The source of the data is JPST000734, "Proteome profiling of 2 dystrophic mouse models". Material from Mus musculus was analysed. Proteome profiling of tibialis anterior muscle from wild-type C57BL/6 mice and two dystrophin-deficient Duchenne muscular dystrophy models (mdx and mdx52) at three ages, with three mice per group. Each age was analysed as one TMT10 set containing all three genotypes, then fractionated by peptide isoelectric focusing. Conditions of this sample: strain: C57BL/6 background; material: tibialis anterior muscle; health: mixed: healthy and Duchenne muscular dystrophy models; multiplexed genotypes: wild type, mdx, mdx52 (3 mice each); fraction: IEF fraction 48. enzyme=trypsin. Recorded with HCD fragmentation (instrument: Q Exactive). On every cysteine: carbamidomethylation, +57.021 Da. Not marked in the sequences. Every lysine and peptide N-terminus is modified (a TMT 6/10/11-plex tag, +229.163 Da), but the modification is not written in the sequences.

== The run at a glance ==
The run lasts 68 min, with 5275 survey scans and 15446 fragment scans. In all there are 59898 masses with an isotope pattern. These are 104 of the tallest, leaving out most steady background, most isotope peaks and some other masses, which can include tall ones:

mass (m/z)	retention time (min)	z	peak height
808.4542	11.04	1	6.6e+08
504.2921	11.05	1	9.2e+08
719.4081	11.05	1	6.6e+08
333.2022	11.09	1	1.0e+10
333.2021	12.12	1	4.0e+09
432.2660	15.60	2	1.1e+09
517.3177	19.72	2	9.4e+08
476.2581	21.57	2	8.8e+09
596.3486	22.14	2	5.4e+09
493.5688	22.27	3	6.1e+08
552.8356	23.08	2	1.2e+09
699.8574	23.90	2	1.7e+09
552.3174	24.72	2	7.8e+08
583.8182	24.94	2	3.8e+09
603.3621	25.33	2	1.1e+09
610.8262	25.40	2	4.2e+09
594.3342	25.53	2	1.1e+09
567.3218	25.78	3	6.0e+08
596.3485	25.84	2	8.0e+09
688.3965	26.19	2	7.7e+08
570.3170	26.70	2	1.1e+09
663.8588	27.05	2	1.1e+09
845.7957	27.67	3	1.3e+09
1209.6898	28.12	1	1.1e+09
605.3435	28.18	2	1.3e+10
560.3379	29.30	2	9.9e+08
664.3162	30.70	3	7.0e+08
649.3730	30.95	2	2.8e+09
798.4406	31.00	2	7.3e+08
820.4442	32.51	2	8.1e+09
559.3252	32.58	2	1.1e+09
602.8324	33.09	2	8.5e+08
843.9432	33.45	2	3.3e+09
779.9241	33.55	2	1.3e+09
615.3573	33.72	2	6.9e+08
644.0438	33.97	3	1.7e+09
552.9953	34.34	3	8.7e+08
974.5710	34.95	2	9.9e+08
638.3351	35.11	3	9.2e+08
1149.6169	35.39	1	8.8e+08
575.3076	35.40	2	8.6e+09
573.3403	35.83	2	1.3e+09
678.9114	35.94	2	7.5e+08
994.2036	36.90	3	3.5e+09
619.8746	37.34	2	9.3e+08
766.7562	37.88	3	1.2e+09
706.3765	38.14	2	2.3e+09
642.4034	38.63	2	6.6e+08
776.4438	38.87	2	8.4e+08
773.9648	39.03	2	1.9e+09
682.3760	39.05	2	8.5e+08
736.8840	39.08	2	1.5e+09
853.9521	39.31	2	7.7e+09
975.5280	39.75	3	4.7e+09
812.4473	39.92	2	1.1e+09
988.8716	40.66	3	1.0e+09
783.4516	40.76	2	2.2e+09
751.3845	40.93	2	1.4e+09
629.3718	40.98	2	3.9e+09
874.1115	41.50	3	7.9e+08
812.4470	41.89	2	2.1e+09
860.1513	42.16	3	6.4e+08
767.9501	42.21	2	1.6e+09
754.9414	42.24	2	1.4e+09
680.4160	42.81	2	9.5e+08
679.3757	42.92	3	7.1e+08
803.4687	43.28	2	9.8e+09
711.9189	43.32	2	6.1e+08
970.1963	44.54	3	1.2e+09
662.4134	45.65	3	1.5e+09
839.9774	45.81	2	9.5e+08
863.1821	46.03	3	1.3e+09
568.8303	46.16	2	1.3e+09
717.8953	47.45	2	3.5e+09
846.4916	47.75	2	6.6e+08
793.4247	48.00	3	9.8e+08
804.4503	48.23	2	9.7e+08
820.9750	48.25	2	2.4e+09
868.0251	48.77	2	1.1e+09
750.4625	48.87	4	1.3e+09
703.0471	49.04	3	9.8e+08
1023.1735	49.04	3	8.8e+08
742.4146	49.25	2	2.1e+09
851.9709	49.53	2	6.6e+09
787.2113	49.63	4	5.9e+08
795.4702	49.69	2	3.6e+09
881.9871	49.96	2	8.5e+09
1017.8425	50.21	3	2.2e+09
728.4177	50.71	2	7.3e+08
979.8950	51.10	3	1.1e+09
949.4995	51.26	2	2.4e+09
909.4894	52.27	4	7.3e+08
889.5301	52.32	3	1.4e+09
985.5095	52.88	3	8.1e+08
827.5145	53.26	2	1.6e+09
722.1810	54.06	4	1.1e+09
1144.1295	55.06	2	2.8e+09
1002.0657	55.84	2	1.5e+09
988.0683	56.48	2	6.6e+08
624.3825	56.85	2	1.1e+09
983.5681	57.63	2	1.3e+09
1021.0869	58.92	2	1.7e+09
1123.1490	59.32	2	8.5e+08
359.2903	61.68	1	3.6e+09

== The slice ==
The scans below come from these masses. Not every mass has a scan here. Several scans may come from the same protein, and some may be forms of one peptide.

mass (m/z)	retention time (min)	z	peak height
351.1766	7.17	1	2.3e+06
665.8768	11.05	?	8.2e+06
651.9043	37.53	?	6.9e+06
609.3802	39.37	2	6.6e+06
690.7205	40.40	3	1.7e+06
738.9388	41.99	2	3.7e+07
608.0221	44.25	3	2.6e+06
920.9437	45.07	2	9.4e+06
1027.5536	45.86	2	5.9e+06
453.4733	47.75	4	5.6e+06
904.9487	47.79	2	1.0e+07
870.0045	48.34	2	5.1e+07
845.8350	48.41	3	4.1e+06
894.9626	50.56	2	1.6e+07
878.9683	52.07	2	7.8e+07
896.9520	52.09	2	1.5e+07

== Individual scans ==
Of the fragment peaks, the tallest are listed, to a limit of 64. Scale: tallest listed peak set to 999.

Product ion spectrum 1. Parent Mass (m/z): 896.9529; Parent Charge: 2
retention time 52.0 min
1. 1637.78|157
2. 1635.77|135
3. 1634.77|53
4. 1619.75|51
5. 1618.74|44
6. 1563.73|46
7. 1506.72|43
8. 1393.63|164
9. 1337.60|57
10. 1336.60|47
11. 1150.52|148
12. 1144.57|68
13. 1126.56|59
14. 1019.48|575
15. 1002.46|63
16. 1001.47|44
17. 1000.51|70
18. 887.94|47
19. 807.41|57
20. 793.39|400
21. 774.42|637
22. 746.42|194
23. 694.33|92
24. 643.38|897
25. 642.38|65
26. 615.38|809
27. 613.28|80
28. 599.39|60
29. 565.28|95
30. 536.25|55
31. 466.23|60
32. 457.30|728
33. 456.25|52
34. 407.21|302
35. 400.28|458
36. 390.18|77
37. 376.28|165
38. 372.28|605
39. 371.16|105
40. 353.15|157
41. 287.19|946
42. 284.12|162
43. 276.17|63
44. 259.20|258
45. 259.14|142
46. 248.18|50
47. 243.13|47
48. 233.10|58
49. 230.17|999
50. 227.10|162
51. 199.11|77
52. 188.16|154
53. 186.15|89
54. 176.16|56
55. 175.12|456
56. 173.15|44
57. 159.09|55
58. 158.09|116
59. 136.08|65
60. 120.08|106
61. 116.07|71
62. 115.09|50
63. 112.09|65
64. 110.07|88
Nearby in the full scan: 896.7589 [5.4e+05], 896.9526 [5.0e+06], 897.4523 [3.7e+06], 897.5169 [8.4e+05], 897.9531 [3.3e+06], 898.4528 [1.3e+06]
Ranking:
- GIGWMPEGSIEMTR (confident)
Assigned peaks:
175.12 y1
276.17 y2
407.21 y3
536.25 y4
793.39 y7
1019.48 y9
1150.52 y10
1336.60 y11
1393.63 y12
1506.72 y13
287.19 b1
400.28 b2
457.30 b3
643.38 b4
774.42 b5
1000.51 b7
1144.57 b9
158.09 y1-17
259.14 y2-17
390.18 y3-17
1001.47 y9-18
1002.46 y9-17
1126.56 b9-18
259.20 a1
372.28 a2
615.38 a4
746.42 a5
887.94 prec-18^2
199.11 int. PE-28
227.10 int. PE
233.10 int. MT
243.13 int. IE
284.12 int. PEG
371.16 int. PEGS
613.28 int. PEGSIE
112.09 Imm-R-17
159.09 Imm-W
230.17 intact tag
1337.60 y11 M+1

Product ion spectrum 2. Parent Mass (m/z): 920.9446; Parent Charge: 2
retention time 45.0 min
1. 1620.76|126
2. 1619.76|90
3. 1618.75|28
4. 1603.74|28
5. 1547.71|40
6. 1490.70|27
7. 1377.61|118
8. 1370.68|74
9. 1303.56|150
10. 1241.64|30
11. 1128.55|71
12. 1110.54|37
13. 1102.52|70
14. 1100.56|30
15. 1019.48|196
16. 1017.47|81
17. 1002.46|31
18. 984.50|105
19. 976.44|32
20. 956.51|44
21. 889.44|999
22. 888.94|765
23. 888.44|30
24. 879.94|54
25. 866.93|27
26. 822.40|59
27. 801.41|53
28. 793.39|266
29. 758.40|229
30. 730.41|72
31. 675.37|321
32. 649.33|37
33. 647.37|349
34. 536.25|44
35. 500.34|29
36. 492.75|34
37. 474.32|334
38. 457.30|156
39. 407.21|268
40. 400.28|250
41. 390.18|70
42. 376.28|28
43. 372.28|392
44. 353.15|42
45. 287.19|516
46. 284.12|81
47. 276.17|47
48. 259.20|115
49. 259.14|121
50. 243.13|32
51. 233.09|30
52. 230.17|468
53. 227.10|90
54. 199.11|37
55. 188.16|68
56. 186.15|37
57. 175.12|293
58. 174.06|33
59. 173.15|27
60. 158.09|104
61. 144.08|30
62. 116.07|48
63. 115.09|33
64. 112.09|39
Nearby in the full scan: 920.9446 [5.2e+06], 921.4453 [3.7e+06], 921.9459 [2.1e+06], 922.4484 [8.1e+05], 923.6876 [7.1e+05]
Relative to scan 1, the neutral mass is about 47.98 Da heavier. Recurring here: that scan's b2, b3, y1, y2, y3, y4, y7 and y9. Shifted by that mass: scan 1's b5 to 822.40.
Ranking:
- GIGW(diox)M(ox)PEGSIEMTR (probable)
Assigned peaks:
175.12 y1
276.17 y2
407.21 y3
536.25 y4
649.33 y5
793.39 y7
1019.48 y9
287.19 b1
400.28 b2
457.30 b3
675.37 b4
822.40 b5
158.09 y1-17
259.14 y2-17
390.18 y3-17
1002.46 y9-17
1102.52 y10-64
1377.61 y12-64
1490.70 y13-64
758.40 b5-64
984.50 b7-64
1128.55 b9-64
1241.64 b10-64
1370.68 b11-64
1547.71 b12-18
259.20 a1
372.28 a2
647.37 a4
888.94 prec-64^2
284.12 int. PEG
112.09 Imm-R-17
230.17 intact tag
889.44 prec-64^2 M+1

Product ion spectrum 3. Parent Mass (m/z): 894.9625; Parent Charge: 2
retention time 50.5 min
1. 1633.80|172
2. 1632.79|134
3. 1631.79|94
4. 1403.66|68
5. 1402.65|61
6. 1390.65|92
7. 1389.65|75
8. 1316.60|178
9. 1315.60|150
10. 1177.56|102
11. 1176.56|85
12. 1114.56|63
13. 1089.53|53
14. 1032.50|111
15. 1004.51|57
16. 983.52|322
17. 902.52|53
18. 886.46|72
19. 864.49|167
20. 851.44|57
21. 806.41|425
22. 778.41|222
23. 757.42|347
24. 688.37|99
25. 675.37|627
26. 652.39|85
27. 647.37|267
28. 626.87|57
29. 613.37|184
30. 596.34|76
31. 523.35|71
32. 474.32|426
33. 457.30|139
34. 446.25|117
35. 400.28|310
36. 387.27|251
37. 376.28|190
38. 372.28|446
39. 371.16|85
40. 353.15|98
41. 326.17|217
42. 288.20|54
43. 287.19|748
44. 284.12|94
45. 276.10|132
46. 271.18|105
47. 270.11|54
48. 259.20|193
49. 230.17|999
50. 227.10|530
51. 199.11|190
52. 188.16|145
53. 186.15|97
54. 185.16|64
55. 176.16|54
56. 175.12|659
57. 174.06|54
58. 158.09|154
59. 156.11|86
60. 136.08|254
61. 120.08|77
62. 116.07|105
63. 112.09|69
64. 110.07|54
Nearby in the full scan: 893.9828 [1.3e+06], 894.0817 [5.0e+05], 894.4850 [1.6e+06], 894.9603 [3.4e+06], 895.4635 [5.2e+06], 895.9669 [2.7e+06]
Ranking:
- GIGW(diox)MPEGSPEVLR (probable)
Assigned peaks:
175.12 y1
288.20 y2
387.27 y3
613.37 y5
757.42 y7
886.46 y8
983.52 y9
1114.56 y10
1389.65 y12
287.19 b1
400.28 b2
457.30 b3
675.37 b4
806.41 b5
1032.50 b7
1089.53 b8
1176.56 b9
1402.65 b11
158.09 y1-17
271.18 y2-17
596.34 y5-17
1315.60 y11-17
259.20 a1
372.28 a2
647.37 a4
778.41 a5
1004.51 a7
199.11 int. PE-28
227.10 int. PE
276.10 int. GW(diox)
284.12 int. PEG
326.17 int. PEV
371.16 int. PEGS
112.09 Imm-R-17
230.17 intact tag
1177.56 b9 M+1
1316.60 y11-17 M+1
1390.65 y12 M+1
1403.66 b11 M+1

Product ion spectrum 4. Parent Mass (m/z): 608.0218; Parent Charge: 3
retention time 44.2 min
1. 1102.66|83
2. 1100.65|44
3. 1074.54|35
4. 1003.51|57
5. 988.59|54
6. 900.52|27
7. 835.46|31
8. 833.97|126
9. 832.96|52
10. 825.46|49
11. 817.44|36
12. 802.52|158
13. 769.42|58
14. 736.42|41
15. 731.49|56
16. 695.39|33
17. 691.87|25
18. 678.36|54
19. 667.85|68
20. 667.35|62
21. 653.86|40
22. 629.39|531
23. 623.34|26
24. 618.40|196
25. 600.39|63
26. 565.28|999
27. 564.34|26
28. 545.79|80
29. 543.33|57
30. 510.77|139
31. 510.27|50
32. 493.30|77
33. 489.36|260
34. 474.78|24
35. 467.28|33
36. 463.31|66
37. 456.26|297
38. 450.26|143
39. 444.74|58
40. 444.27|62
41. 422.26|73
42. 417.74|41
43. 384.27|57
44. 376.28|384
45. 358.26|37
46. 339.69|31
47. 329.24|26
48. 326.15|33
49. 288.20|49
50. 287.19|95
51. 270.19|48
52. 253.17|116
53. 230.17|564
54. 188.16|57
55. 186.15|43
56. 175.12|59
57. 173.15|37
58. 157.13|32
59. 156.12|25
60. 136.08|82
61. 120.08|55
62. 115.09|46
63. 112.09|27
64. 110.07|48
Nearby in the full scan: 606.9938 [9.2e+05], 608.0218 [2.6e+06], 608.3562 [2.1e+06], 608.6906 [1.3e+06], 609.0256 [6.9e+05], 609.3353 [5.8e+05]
Ranking:
- GYDLRADAIEIK (confident)
Assigned peaks:
376.28 y1
489.36 y2
618.40 y3
731.49 y4
802.52 y5
988.59 y7
629.39 y9^2
287.19 b1
450.26 b2
565.28 b3
678.36 b4
417.74 b5^2
510.77 b7^2
667.35 b10^2
600.39 y3-18
900.52 y6-17
564.34 y8-17^2
817.44 b5-17
444.74 b6-17^2
1003.51 b7-17
1074.54 b8-17
422.26 a2
270.19 int. LR
456.26 int. DLRA
112.09 Imm-R-17
136.08 Imm-Y
230.17 intact tag
667.85 b10^2 M+1

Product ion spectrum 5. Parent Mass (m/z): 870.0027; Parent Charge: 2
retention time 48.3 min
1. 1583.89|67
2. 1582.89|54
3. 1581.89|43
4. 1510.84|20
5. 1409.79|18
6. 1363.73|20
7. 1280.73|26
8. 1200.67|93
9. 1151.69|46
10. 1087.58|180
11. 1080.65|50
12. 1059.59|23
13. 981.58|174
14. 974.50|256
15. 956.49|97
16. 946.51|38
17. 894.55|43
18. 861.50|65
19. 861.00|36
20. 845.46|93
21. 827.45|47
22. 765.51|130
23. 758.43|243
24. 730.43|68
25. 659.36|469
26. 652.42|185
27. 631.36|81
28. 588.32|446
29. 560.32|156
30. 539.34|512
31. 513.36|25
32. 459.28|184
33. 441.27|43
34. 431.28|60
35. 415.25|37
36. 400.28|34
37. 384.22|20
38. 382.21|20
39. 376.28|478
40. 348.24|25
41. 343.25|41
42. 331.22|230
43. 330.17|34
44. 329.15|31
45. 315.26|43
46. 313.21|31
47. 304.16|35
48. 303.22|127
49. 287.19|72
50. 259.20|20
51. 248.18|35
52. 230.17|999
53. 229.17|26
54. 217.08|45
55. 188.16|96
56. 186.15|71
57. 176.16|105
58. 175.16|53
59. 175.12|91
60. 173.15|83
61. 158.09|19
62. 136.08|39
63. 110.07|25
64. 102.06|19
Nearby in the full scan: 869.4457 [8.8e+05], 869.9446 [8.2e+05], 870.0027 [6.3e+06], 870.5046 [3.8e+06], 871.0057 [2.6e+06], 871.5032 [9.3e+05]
Ranking:
- TQEAVSELIYK (confident)
Assigned peaks:
376.28 y1
539.34 y2
652.42 y3
765.51 y4
894.55 y5
981.58 y6
1080.65 y7
1151.69 y8
1280.73 y9
331.22 b1
459.28 b2
588.32 b3
659.36 b4
758.43 b5
845.46 b6
974.50 b7
1087.58 b8
1200.67 b9
1363.73 b10
441.27 b2-18
827.45 b6-18
956.49 b7-18
303.22 a1
431.28 a2
560.32 a3
631.36 a4
730.43 a5
946.51 a7
1059.59 a8
861.00 prec-18^2
861.50 prec-17^2
217.08 int. SE
329.15 int. QEA
330.17 int. SEL
102.06 Imm-E
136.08 Imm-Y
230.17 intact tag

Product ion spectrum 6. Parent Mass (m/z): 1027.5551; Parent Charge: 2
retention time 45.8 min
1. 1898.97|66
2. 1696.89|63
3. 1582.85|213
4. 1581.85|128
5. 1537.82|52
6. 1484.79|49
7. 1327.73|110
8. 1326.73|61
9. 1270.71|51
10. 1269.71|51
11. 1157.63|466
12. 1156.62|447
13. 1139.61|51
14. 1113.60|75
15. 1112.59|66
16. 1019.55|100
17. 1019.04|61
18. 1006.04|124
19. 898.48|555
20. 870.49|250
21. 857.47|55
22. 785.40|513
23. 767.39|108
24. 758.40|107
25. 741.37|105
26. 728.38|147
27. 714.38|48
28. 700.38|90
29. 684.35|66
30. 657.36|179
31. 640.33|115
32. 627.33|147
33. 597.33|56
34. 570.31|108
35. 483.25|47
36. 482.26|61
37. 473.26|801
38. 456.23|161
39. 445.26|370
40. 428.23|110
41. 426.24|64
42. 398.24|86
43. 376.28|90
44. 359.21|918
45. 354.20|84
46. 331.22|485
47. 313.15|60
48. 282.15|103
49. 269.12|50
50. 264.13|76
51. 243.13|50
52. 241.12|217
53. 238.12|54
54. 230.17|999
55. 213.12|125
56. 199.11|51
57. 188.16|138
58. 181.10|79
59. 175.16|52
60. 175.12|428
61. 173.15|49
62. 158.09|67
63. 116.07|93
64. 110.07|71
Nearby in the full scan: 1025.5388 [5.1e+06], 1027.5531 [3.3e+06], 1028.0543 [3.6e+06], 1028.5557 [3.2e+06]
Ranking:
- ENPGTGIPTTVTPE(me)IER (possible)
- ENPGTGIPTTVTPEIE(me)R (possible)
The site of the modification is ambiguous.
Assigned peaks, assuming the first:
175.12 y1
657.36 y5
758.40 y6
857.47 y7
1156.62 y10
1269.71 y11
1326.73 y12
1484.79 y14
1581.85 y15
359.21 b1
473.26 b2
570.31 b3
627.33 b4
728.38 b5
785.40 b6
898.48 b7
158.09 y1-17
640.33 y5-17
741.37 y6-17
456.23 b2-17
767.39 b6-18
331.22 a1
445.26 a2
700.38 a5
870.49 a7
1019.04 prec-17^2
181.10 int. PT-18
199.11 int. PT
213.12 int. PE(me)-28
241.12 int. PE(me)
243.13 int. IE
269.12 int. NPG
313.15 int. PGTG
354.20 int. PE(me)I
426.24 int. PGTGI
483.25 int. PE(me)IE
597.33 int. PTTVTP
230.17 intact tag
1019.55 prec-17^2 M+1
1157.63 y10 M+1
1270.71 y11 M+1
1582.85 y15 M+1

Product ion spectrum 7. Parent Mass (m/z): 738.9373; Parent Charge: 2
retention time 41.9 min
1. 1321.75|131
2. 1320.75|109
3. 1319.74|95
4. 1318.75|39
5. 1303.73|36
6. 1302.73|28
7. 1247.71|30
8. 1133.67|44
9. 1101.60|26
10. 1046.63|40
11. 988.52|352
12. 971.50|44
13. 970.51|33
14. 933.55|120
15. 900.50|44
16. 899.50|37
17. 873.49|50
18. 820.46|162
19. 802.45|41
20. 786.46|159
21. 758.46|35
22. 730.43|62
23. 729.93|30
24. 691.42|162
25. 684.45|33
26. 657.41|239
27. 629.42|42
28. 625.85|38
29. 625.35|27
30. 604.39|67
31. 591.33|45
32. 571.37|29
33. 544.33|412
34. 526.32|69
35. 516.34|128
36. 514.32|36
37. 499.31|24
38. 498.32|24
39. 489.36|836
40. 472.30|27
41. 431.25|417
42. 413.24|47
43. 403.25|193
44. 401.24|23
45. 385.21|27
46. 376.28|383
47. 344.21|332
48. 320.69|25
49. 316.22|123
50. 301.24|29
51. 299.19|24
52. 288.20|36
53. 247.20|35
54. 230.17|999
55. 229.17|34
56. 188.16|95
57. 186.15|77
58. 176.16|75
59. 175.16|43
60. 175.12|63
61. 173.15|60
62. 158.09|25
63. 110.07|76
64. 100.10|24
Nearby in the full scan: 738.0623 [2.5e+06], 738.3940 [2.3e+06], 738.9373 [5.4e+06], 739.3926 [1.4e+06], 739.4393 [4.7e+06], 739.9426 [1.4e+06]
Ranking:
- NSLIESDLK (confident)
Assigned peaks:
376.28 y1
489.36 y2
604.39 y3
691.42 y4
820.46 y5
933.55 y6
1046.63 y7
1133.67 y8
344.21 b1
431.25 b2
544.33 b3
657.41 b4
786.46 b5
873.49 b6
988.52 b7
1101.60 b8
802.45 y5-18
413.24 b2-18
526.32 b3-18
970.51 b7-18
971.50 b7-17
316.22 a1
403.25 a2
516.34 a3
629.42 a4
758.46 a5
729.93 prec-18^2
730.43 prec-17^2
230.17 intact tag

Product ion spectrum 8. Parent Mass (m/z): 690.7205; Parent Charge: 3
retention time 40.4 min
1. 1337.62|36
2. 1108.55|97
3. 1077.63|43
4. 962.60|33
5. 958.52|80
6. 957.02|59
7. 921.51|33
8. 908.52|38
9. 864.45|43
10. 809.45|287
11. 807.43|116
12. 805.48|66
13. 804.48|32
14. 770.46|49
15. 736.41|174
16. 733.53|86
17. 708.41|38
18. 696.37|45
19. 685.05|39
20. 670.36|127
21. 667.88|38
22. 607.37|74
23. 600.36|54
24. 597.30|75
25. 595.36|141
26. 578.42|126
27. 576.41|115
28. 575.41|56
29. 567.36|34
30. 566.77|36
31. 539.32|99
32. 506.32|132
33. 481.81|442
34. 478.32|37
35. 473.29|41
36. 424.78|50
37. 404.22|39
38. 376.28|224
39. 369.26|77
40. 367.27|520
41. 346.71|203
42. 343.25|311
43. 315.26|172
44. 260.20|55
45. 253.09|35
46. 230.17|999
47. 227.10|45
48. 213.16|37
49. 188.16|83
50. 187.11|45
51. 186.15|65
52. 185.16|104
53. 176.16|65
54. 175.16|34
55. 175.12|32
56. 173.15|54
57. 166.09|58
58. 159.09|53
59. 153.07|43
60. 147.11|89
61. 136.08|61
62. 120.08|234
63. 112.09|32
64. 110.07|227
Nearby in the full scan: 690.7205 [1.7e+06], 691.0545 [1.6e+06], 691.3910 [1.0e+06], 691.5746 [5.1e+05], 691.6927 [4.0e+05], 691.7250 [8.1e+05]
Ranking:
- LYTEAWDNDKK (confident)
Assigned peaks:
376.28 y1
733.53 y2
367.27 y2^2
424.78 y3^2
962.60 y4
481.81 y4^2
1077.63 y5
539.32 y5^2
667.88 y7^2
864.45 y10^2
343.25 b1
506.32 b2
607.37 b3
736.41 b4
1108.55 b7
1337.62 b9
473.29 y4-17^2
315.26 a1
478.32 a2
708.41 a4
685.05 prec-17^3
136.08 Imm-Y
159.09 Imm-W
230.17 intact tag

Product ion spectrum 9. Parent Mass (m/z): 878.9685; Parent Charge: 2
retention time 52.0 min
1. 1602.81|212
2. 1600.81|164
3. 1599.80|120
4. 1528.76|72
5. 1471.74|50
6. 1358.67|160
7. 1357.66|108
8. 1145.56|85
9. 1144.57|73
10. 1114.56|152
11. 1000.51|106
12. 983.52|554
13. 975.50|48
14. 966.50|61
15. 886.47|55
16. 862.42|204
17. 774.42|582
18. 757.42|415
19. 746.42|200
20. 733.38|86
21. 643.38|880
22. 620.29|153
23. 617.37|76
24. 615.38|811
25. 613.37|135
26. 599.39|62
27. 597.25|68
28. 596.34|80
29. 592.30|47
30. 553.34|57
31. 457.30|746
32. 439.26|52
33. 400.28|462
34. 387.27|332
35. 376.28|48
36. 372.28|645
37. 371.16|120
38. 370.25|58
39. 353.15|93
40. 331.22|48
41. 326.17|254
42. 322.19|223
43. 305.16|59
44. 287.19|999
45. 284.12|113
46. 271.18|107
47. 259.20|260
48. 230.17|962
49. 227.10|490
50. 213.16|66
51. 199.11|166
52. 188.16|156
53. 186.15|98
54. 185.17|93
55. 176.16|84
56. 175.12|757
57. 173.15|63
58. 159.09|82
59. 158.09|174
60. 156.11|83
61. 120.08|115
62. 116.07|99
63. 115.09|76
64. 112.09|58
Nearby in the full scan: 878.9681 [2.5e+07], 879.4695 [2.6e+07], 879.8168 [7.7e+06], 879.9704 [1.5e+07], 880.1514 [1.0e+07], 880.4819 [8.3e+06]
Relative to scan 3, the neutral mass is about 31.99 Da lighter. Shared peaks include that scan's b3, y1, y3, y5, y7, y8, y9 and y10. Shifted by that mass: scan 3's b4 to 643.38, b5 to 774.42, b7 to 1000.51, b9 to 1144.57, y12 to 1357.66.
Ranking:
- GIGWMPEGSPEVLR (confident)
Assigned peaks:
175.12 y1
387.27 y3
613.37 y5
757.42 y7
886.47 y8
983.52 y9
1114.56 y10
1357.66 y12
287.19 b1
400.28 b2
457.30 b3
643.38 b4
774.42 b5
1000.51 b7
1144.57 b9
158.09 y1-17
271.18 y2-17
370.25 y3-17
596.34 y5-17
966.50 y9-17
259.20 a1
372.28 a2
615.38 a4
746.42 a5
185.17 int. VL-28
199.11 int. PE-28
213.16 int. VL
227.10 int. PE
284.12 int. PEG
326.17 int. PEV
371.16 int. PEGS
439.26 int. PEVL
597.25 int. PEGSPE
112.09 Imm-R-17
159.09 Imm-W
230.17 intact tag
1145.56 b9 M+1
1358.67 y12 M+1
Likely also present: TCEIEIGQLKEQSVLEFR (3+), giving y2 322.19, b3 620.29, b4 733.38, b5 862.42, b6 975.50

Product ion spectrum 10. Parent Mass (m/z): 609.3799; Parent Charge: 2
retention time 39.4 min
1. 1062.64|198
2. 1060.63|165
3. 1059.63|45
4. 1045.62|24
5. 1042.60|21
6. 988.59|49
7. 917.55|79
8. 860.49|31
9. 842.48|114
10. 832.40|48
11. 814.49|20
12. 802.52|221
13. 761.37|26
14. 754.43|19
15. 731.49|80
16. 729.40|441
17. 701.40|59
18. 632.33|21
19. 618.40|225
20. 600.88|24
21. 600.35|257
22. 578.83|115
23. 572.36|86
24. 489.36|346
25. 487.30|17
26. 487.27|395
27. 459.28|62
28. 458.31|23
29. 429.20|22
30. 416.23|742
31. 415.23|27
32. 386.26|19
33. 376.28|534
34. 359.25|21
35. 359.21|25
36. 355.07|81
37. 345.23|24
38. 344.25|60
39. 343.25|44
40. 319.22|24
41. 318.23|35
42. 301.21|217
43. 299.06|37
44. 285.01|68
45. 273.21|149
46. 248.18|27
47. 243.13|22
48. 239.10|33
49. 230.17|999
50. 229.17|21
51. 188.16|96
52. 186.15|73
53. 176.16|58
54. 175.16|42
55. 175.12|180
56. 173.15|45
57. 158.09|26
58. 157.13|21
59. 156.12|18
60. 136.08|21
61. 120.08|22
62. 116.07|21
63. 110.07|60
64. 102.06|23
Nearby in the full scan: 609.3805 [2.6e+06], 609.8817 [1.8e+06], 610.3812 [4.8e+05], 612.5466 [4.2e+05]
Compared with scan 4, this peptide measures about 604.30 Da lighter. Recurring here: that scan's y1, y2, y3, y4 and y5.
Ranking:
- ADAIEIK (confident)
Assigned peaks:
376.28 y1
489.36 y2
618.40 y3
731.49 y4
802.52 y5
917.55 y6
459.28 y6^2
301.21 b1
416.23 b2
487.27 b3
600.35 b4
729.40 b5
842.48 b6
359.25 y1-17
273.21 a1
572.36 a4
701.40 a5
814.49 a6
243.13 int. IE
429.20 int. DAIE
102.06 Imm-E
230.17 intact tag

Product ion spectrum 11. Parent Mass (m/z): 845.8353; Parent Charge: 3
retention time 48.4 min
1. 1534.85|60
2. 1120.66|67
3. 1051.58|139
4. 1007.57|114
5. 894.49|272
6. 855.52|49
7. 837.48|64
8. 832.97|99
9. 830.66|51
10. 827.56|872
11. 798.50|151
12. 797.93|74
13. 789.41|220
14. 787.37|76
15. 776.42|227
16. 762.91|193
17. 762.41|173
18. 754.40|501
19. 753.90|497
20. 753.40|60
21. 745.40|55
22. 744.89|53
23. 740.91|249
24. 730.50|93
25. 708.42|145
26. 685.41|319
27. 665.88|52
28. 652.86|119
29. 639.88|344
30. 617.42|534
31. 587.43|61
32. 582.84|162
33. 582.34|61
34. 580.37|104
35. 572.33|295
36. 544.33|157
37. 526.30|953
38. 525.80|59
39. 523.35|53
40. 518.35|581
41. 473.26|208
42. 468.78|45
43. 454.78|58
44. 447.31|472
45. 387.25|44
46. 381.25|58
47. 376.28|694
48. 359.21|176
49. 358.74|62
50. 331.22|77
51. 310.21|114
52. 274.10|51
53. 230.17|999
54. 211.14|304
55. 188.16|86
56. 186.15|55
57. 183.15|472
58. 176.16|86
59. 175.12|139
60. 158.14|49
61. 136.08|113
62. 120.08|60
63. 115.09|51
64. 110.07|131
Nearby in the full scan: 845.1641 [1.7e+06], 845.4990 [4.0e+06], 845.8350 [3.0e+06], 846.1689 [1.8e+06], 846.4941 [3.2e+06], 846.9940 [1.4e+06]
Ranking:
- KEGYDLRSDAIPIVAAK at M+2 (probable)
Assigned peaks:
376.28 y1
447.31 y2
518.35 y3
617.42 y4
730.50 y5
827.56 y6
587.43 b1
358.74 b2^2
387.25 b3^2
468.78 b4^2
1051.58 b5
526.30 b5^2
582.84 b6^2
274.10 int. SDA
310.21 int. PIV
381.25 int. PIVA
136.08 Imm-Y
230.17 intact tag

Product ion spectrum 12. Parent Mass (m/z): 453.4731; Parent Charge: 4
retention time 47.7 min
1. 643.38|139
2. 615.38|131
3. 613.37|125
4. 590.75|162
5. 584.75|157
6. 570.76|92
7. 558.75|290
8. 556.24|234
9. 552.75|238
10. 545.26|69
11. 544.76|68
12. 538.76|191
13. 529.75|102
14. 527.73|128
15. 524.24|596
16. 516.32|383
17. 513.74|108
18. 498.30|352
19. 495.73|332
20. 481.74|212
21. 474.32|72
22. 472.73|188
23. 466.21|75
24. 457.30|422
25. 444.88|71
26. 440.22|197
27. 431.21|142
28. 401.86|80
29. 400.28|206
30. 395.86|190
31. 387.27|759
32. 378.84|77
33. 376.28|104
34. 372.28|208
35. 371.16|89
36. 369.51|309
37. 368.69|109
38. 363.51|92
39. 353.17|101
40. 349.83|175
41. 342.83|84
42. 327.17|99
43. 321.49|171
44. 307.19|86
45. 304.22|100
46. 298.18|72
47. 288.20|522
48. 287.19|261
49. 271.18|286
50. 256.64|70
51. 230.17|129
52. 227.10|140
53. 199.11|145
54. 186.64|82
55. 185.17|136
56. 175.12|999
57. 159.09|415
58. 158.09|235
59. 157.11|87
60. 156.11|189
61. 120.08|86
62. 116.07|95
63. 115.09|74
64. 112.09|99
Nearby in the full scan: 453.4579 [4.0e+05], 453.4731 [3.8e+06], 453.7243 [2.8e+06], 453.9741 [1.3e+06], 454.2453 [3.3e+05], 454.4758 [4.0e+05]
Relative to scan 9, the neutral mass is about 53.94 Da heavier. Recurring here: scan 9's b1, b2, b3, b4, y1, y3 and y5.
Ranking:
- GIGWM(ox)PEGSPEVLR, carrying a calcium ion in place of two protons (+37.947 Da) at an undetermined site (likely)
- GIGWMP(ox)EGSPEVLR with a calcium ion in place of two protons (+37.947 Da); the site is not settled (unlikely)
The site of the modification is ambiguous.
Assigned peaks, assuming the first:
175.12 y1
288.20 y2
387.27 y3
516.32 y4
613.37 y5
307.19 y5^2
584.75 y10^2
287.19 b1
400.28 b2
457.30 b3
643.38 b4
157.11 y1-18
158.09 y1-17
271.18 y2-17
498.30 y4-18
298.18 y5-18^2
552.75 y10-64^2
372.28 a2
615.38 a4
199.11 int. PE-28
227.10 int. PE
112.09 Imm-R-17
159.09 Imm-W
230.17 intact tag

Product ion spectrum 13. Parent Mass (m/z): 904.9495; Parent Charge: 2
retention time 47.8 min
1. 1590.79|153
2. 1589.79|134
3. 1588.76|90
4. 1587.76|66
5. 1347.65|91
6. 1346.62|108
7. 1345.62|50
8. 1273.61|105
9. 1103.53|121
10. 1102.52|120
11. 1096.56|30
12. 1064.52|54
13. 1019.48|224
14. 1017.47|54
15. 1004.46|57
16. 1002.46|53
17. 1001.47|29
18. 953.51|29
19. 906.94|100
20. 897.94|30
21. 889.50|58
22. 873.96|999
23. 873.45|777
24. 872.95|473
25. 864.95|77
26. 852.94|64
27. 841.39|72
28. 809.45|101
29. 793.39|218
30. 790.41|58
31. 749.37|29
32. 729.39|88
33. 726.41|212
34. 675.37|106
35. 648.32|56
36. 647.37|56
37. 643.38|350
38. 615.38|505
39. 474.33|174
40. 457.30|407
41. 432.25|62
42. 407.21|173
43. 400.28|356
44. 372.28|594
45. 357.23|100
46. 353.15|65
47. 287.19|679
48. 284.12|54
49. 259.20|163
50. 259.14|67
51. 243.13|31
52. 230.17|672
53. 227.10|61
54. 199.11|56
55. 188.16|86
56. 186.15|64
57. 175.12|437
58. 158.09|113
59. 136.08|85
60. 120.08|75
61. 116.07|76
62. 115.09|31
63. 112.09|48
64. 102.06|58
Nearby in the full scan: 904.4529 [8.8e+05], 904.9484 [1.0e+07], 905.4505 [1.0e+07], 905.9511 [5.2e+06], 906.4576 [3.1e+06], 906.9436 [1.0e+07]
Against scan 1, the neutral mass is about 15.99 Da heavier. The peaks in common include scan 1's b1, b2, b3, b4, y1, y3, y7 and y9. Shifted by that mass: that scan's b5 to 790.41.
Ranking:
- GIGWM(ox)PEGSIEMTR (confident)
Assigned peaks:
175.12 y1
407.21 y3
793.39 y7
1019.48 y9
287.19 b1
400.28 b2
457.30 b3
643.38 b4
790.41 b5
158.09 y1-17
259.14 y2-17
1001.47 y9-18
1002.46 y9-17
1102.52 y10-64
1345.62 y12-64
726.41 b5-64
1096.56 b9-64
259.20 a1
372.28 a2
615.38 a4
872.95 prec-64^2
284.12 int. PEG
102.06 Imm-E
112.09 Imm-R-17
230.17 intact tag
873.45 prec-64^2 M+1
873.96 prec-64^2 M+2
1103.53 y10-64 M+1

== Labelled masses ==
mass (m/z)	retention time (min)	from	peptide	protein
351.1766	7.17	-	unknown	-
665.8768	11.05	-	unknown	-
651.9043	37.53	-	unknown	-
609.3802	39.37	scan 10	ADAIEIK	Neb
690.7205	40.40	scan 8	LYTEAWDNDKK	Neb
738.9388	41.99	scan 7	NSLIESDLK	Neb
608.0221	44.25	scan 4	GYDLRADAIEIK	Neb
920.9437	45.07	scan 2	GIGW(diox)M(ox)PEGSIEMTR	Neb
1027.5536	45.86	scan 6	ENPGTGIPTTVTPE(me)IER (site uncertain)	Neb
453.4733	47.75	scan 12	GIGWM(ox)PEGSPEVLR plus a calcium ion in place of two protons (+37.947 Da), site not determined (site uncertain)	Neb
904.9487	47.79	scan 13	GIGWM(ox)PEGSIEMTR	Neb
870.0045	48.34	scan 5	TQEAVSELIYK	Neb
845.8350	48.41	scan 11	KEGYDLRSDAIPIVAAK at M+2	Neb
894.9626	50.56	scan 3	GIGW(diox)MPEGSPEVLR	Neb
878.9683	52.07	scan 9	GIGWMPEGSPEVLR	Neb
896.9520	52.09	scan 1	GIGWMPEGSIEMTR	Neb

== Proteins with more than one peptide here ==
- Scans 1, 2, 3, 4, 5, 6, 7, 8, 9, 10, 11, 12 and 13: 9 peptides of Nebulin (Neb, A0A571BF58). These scans cover residues 3491-3507, 3689-3699, 4117-4130, 4222-4233, 4603-4616, 5771-5781, 6367-6375 and 6977-6993 of its 7523 residues.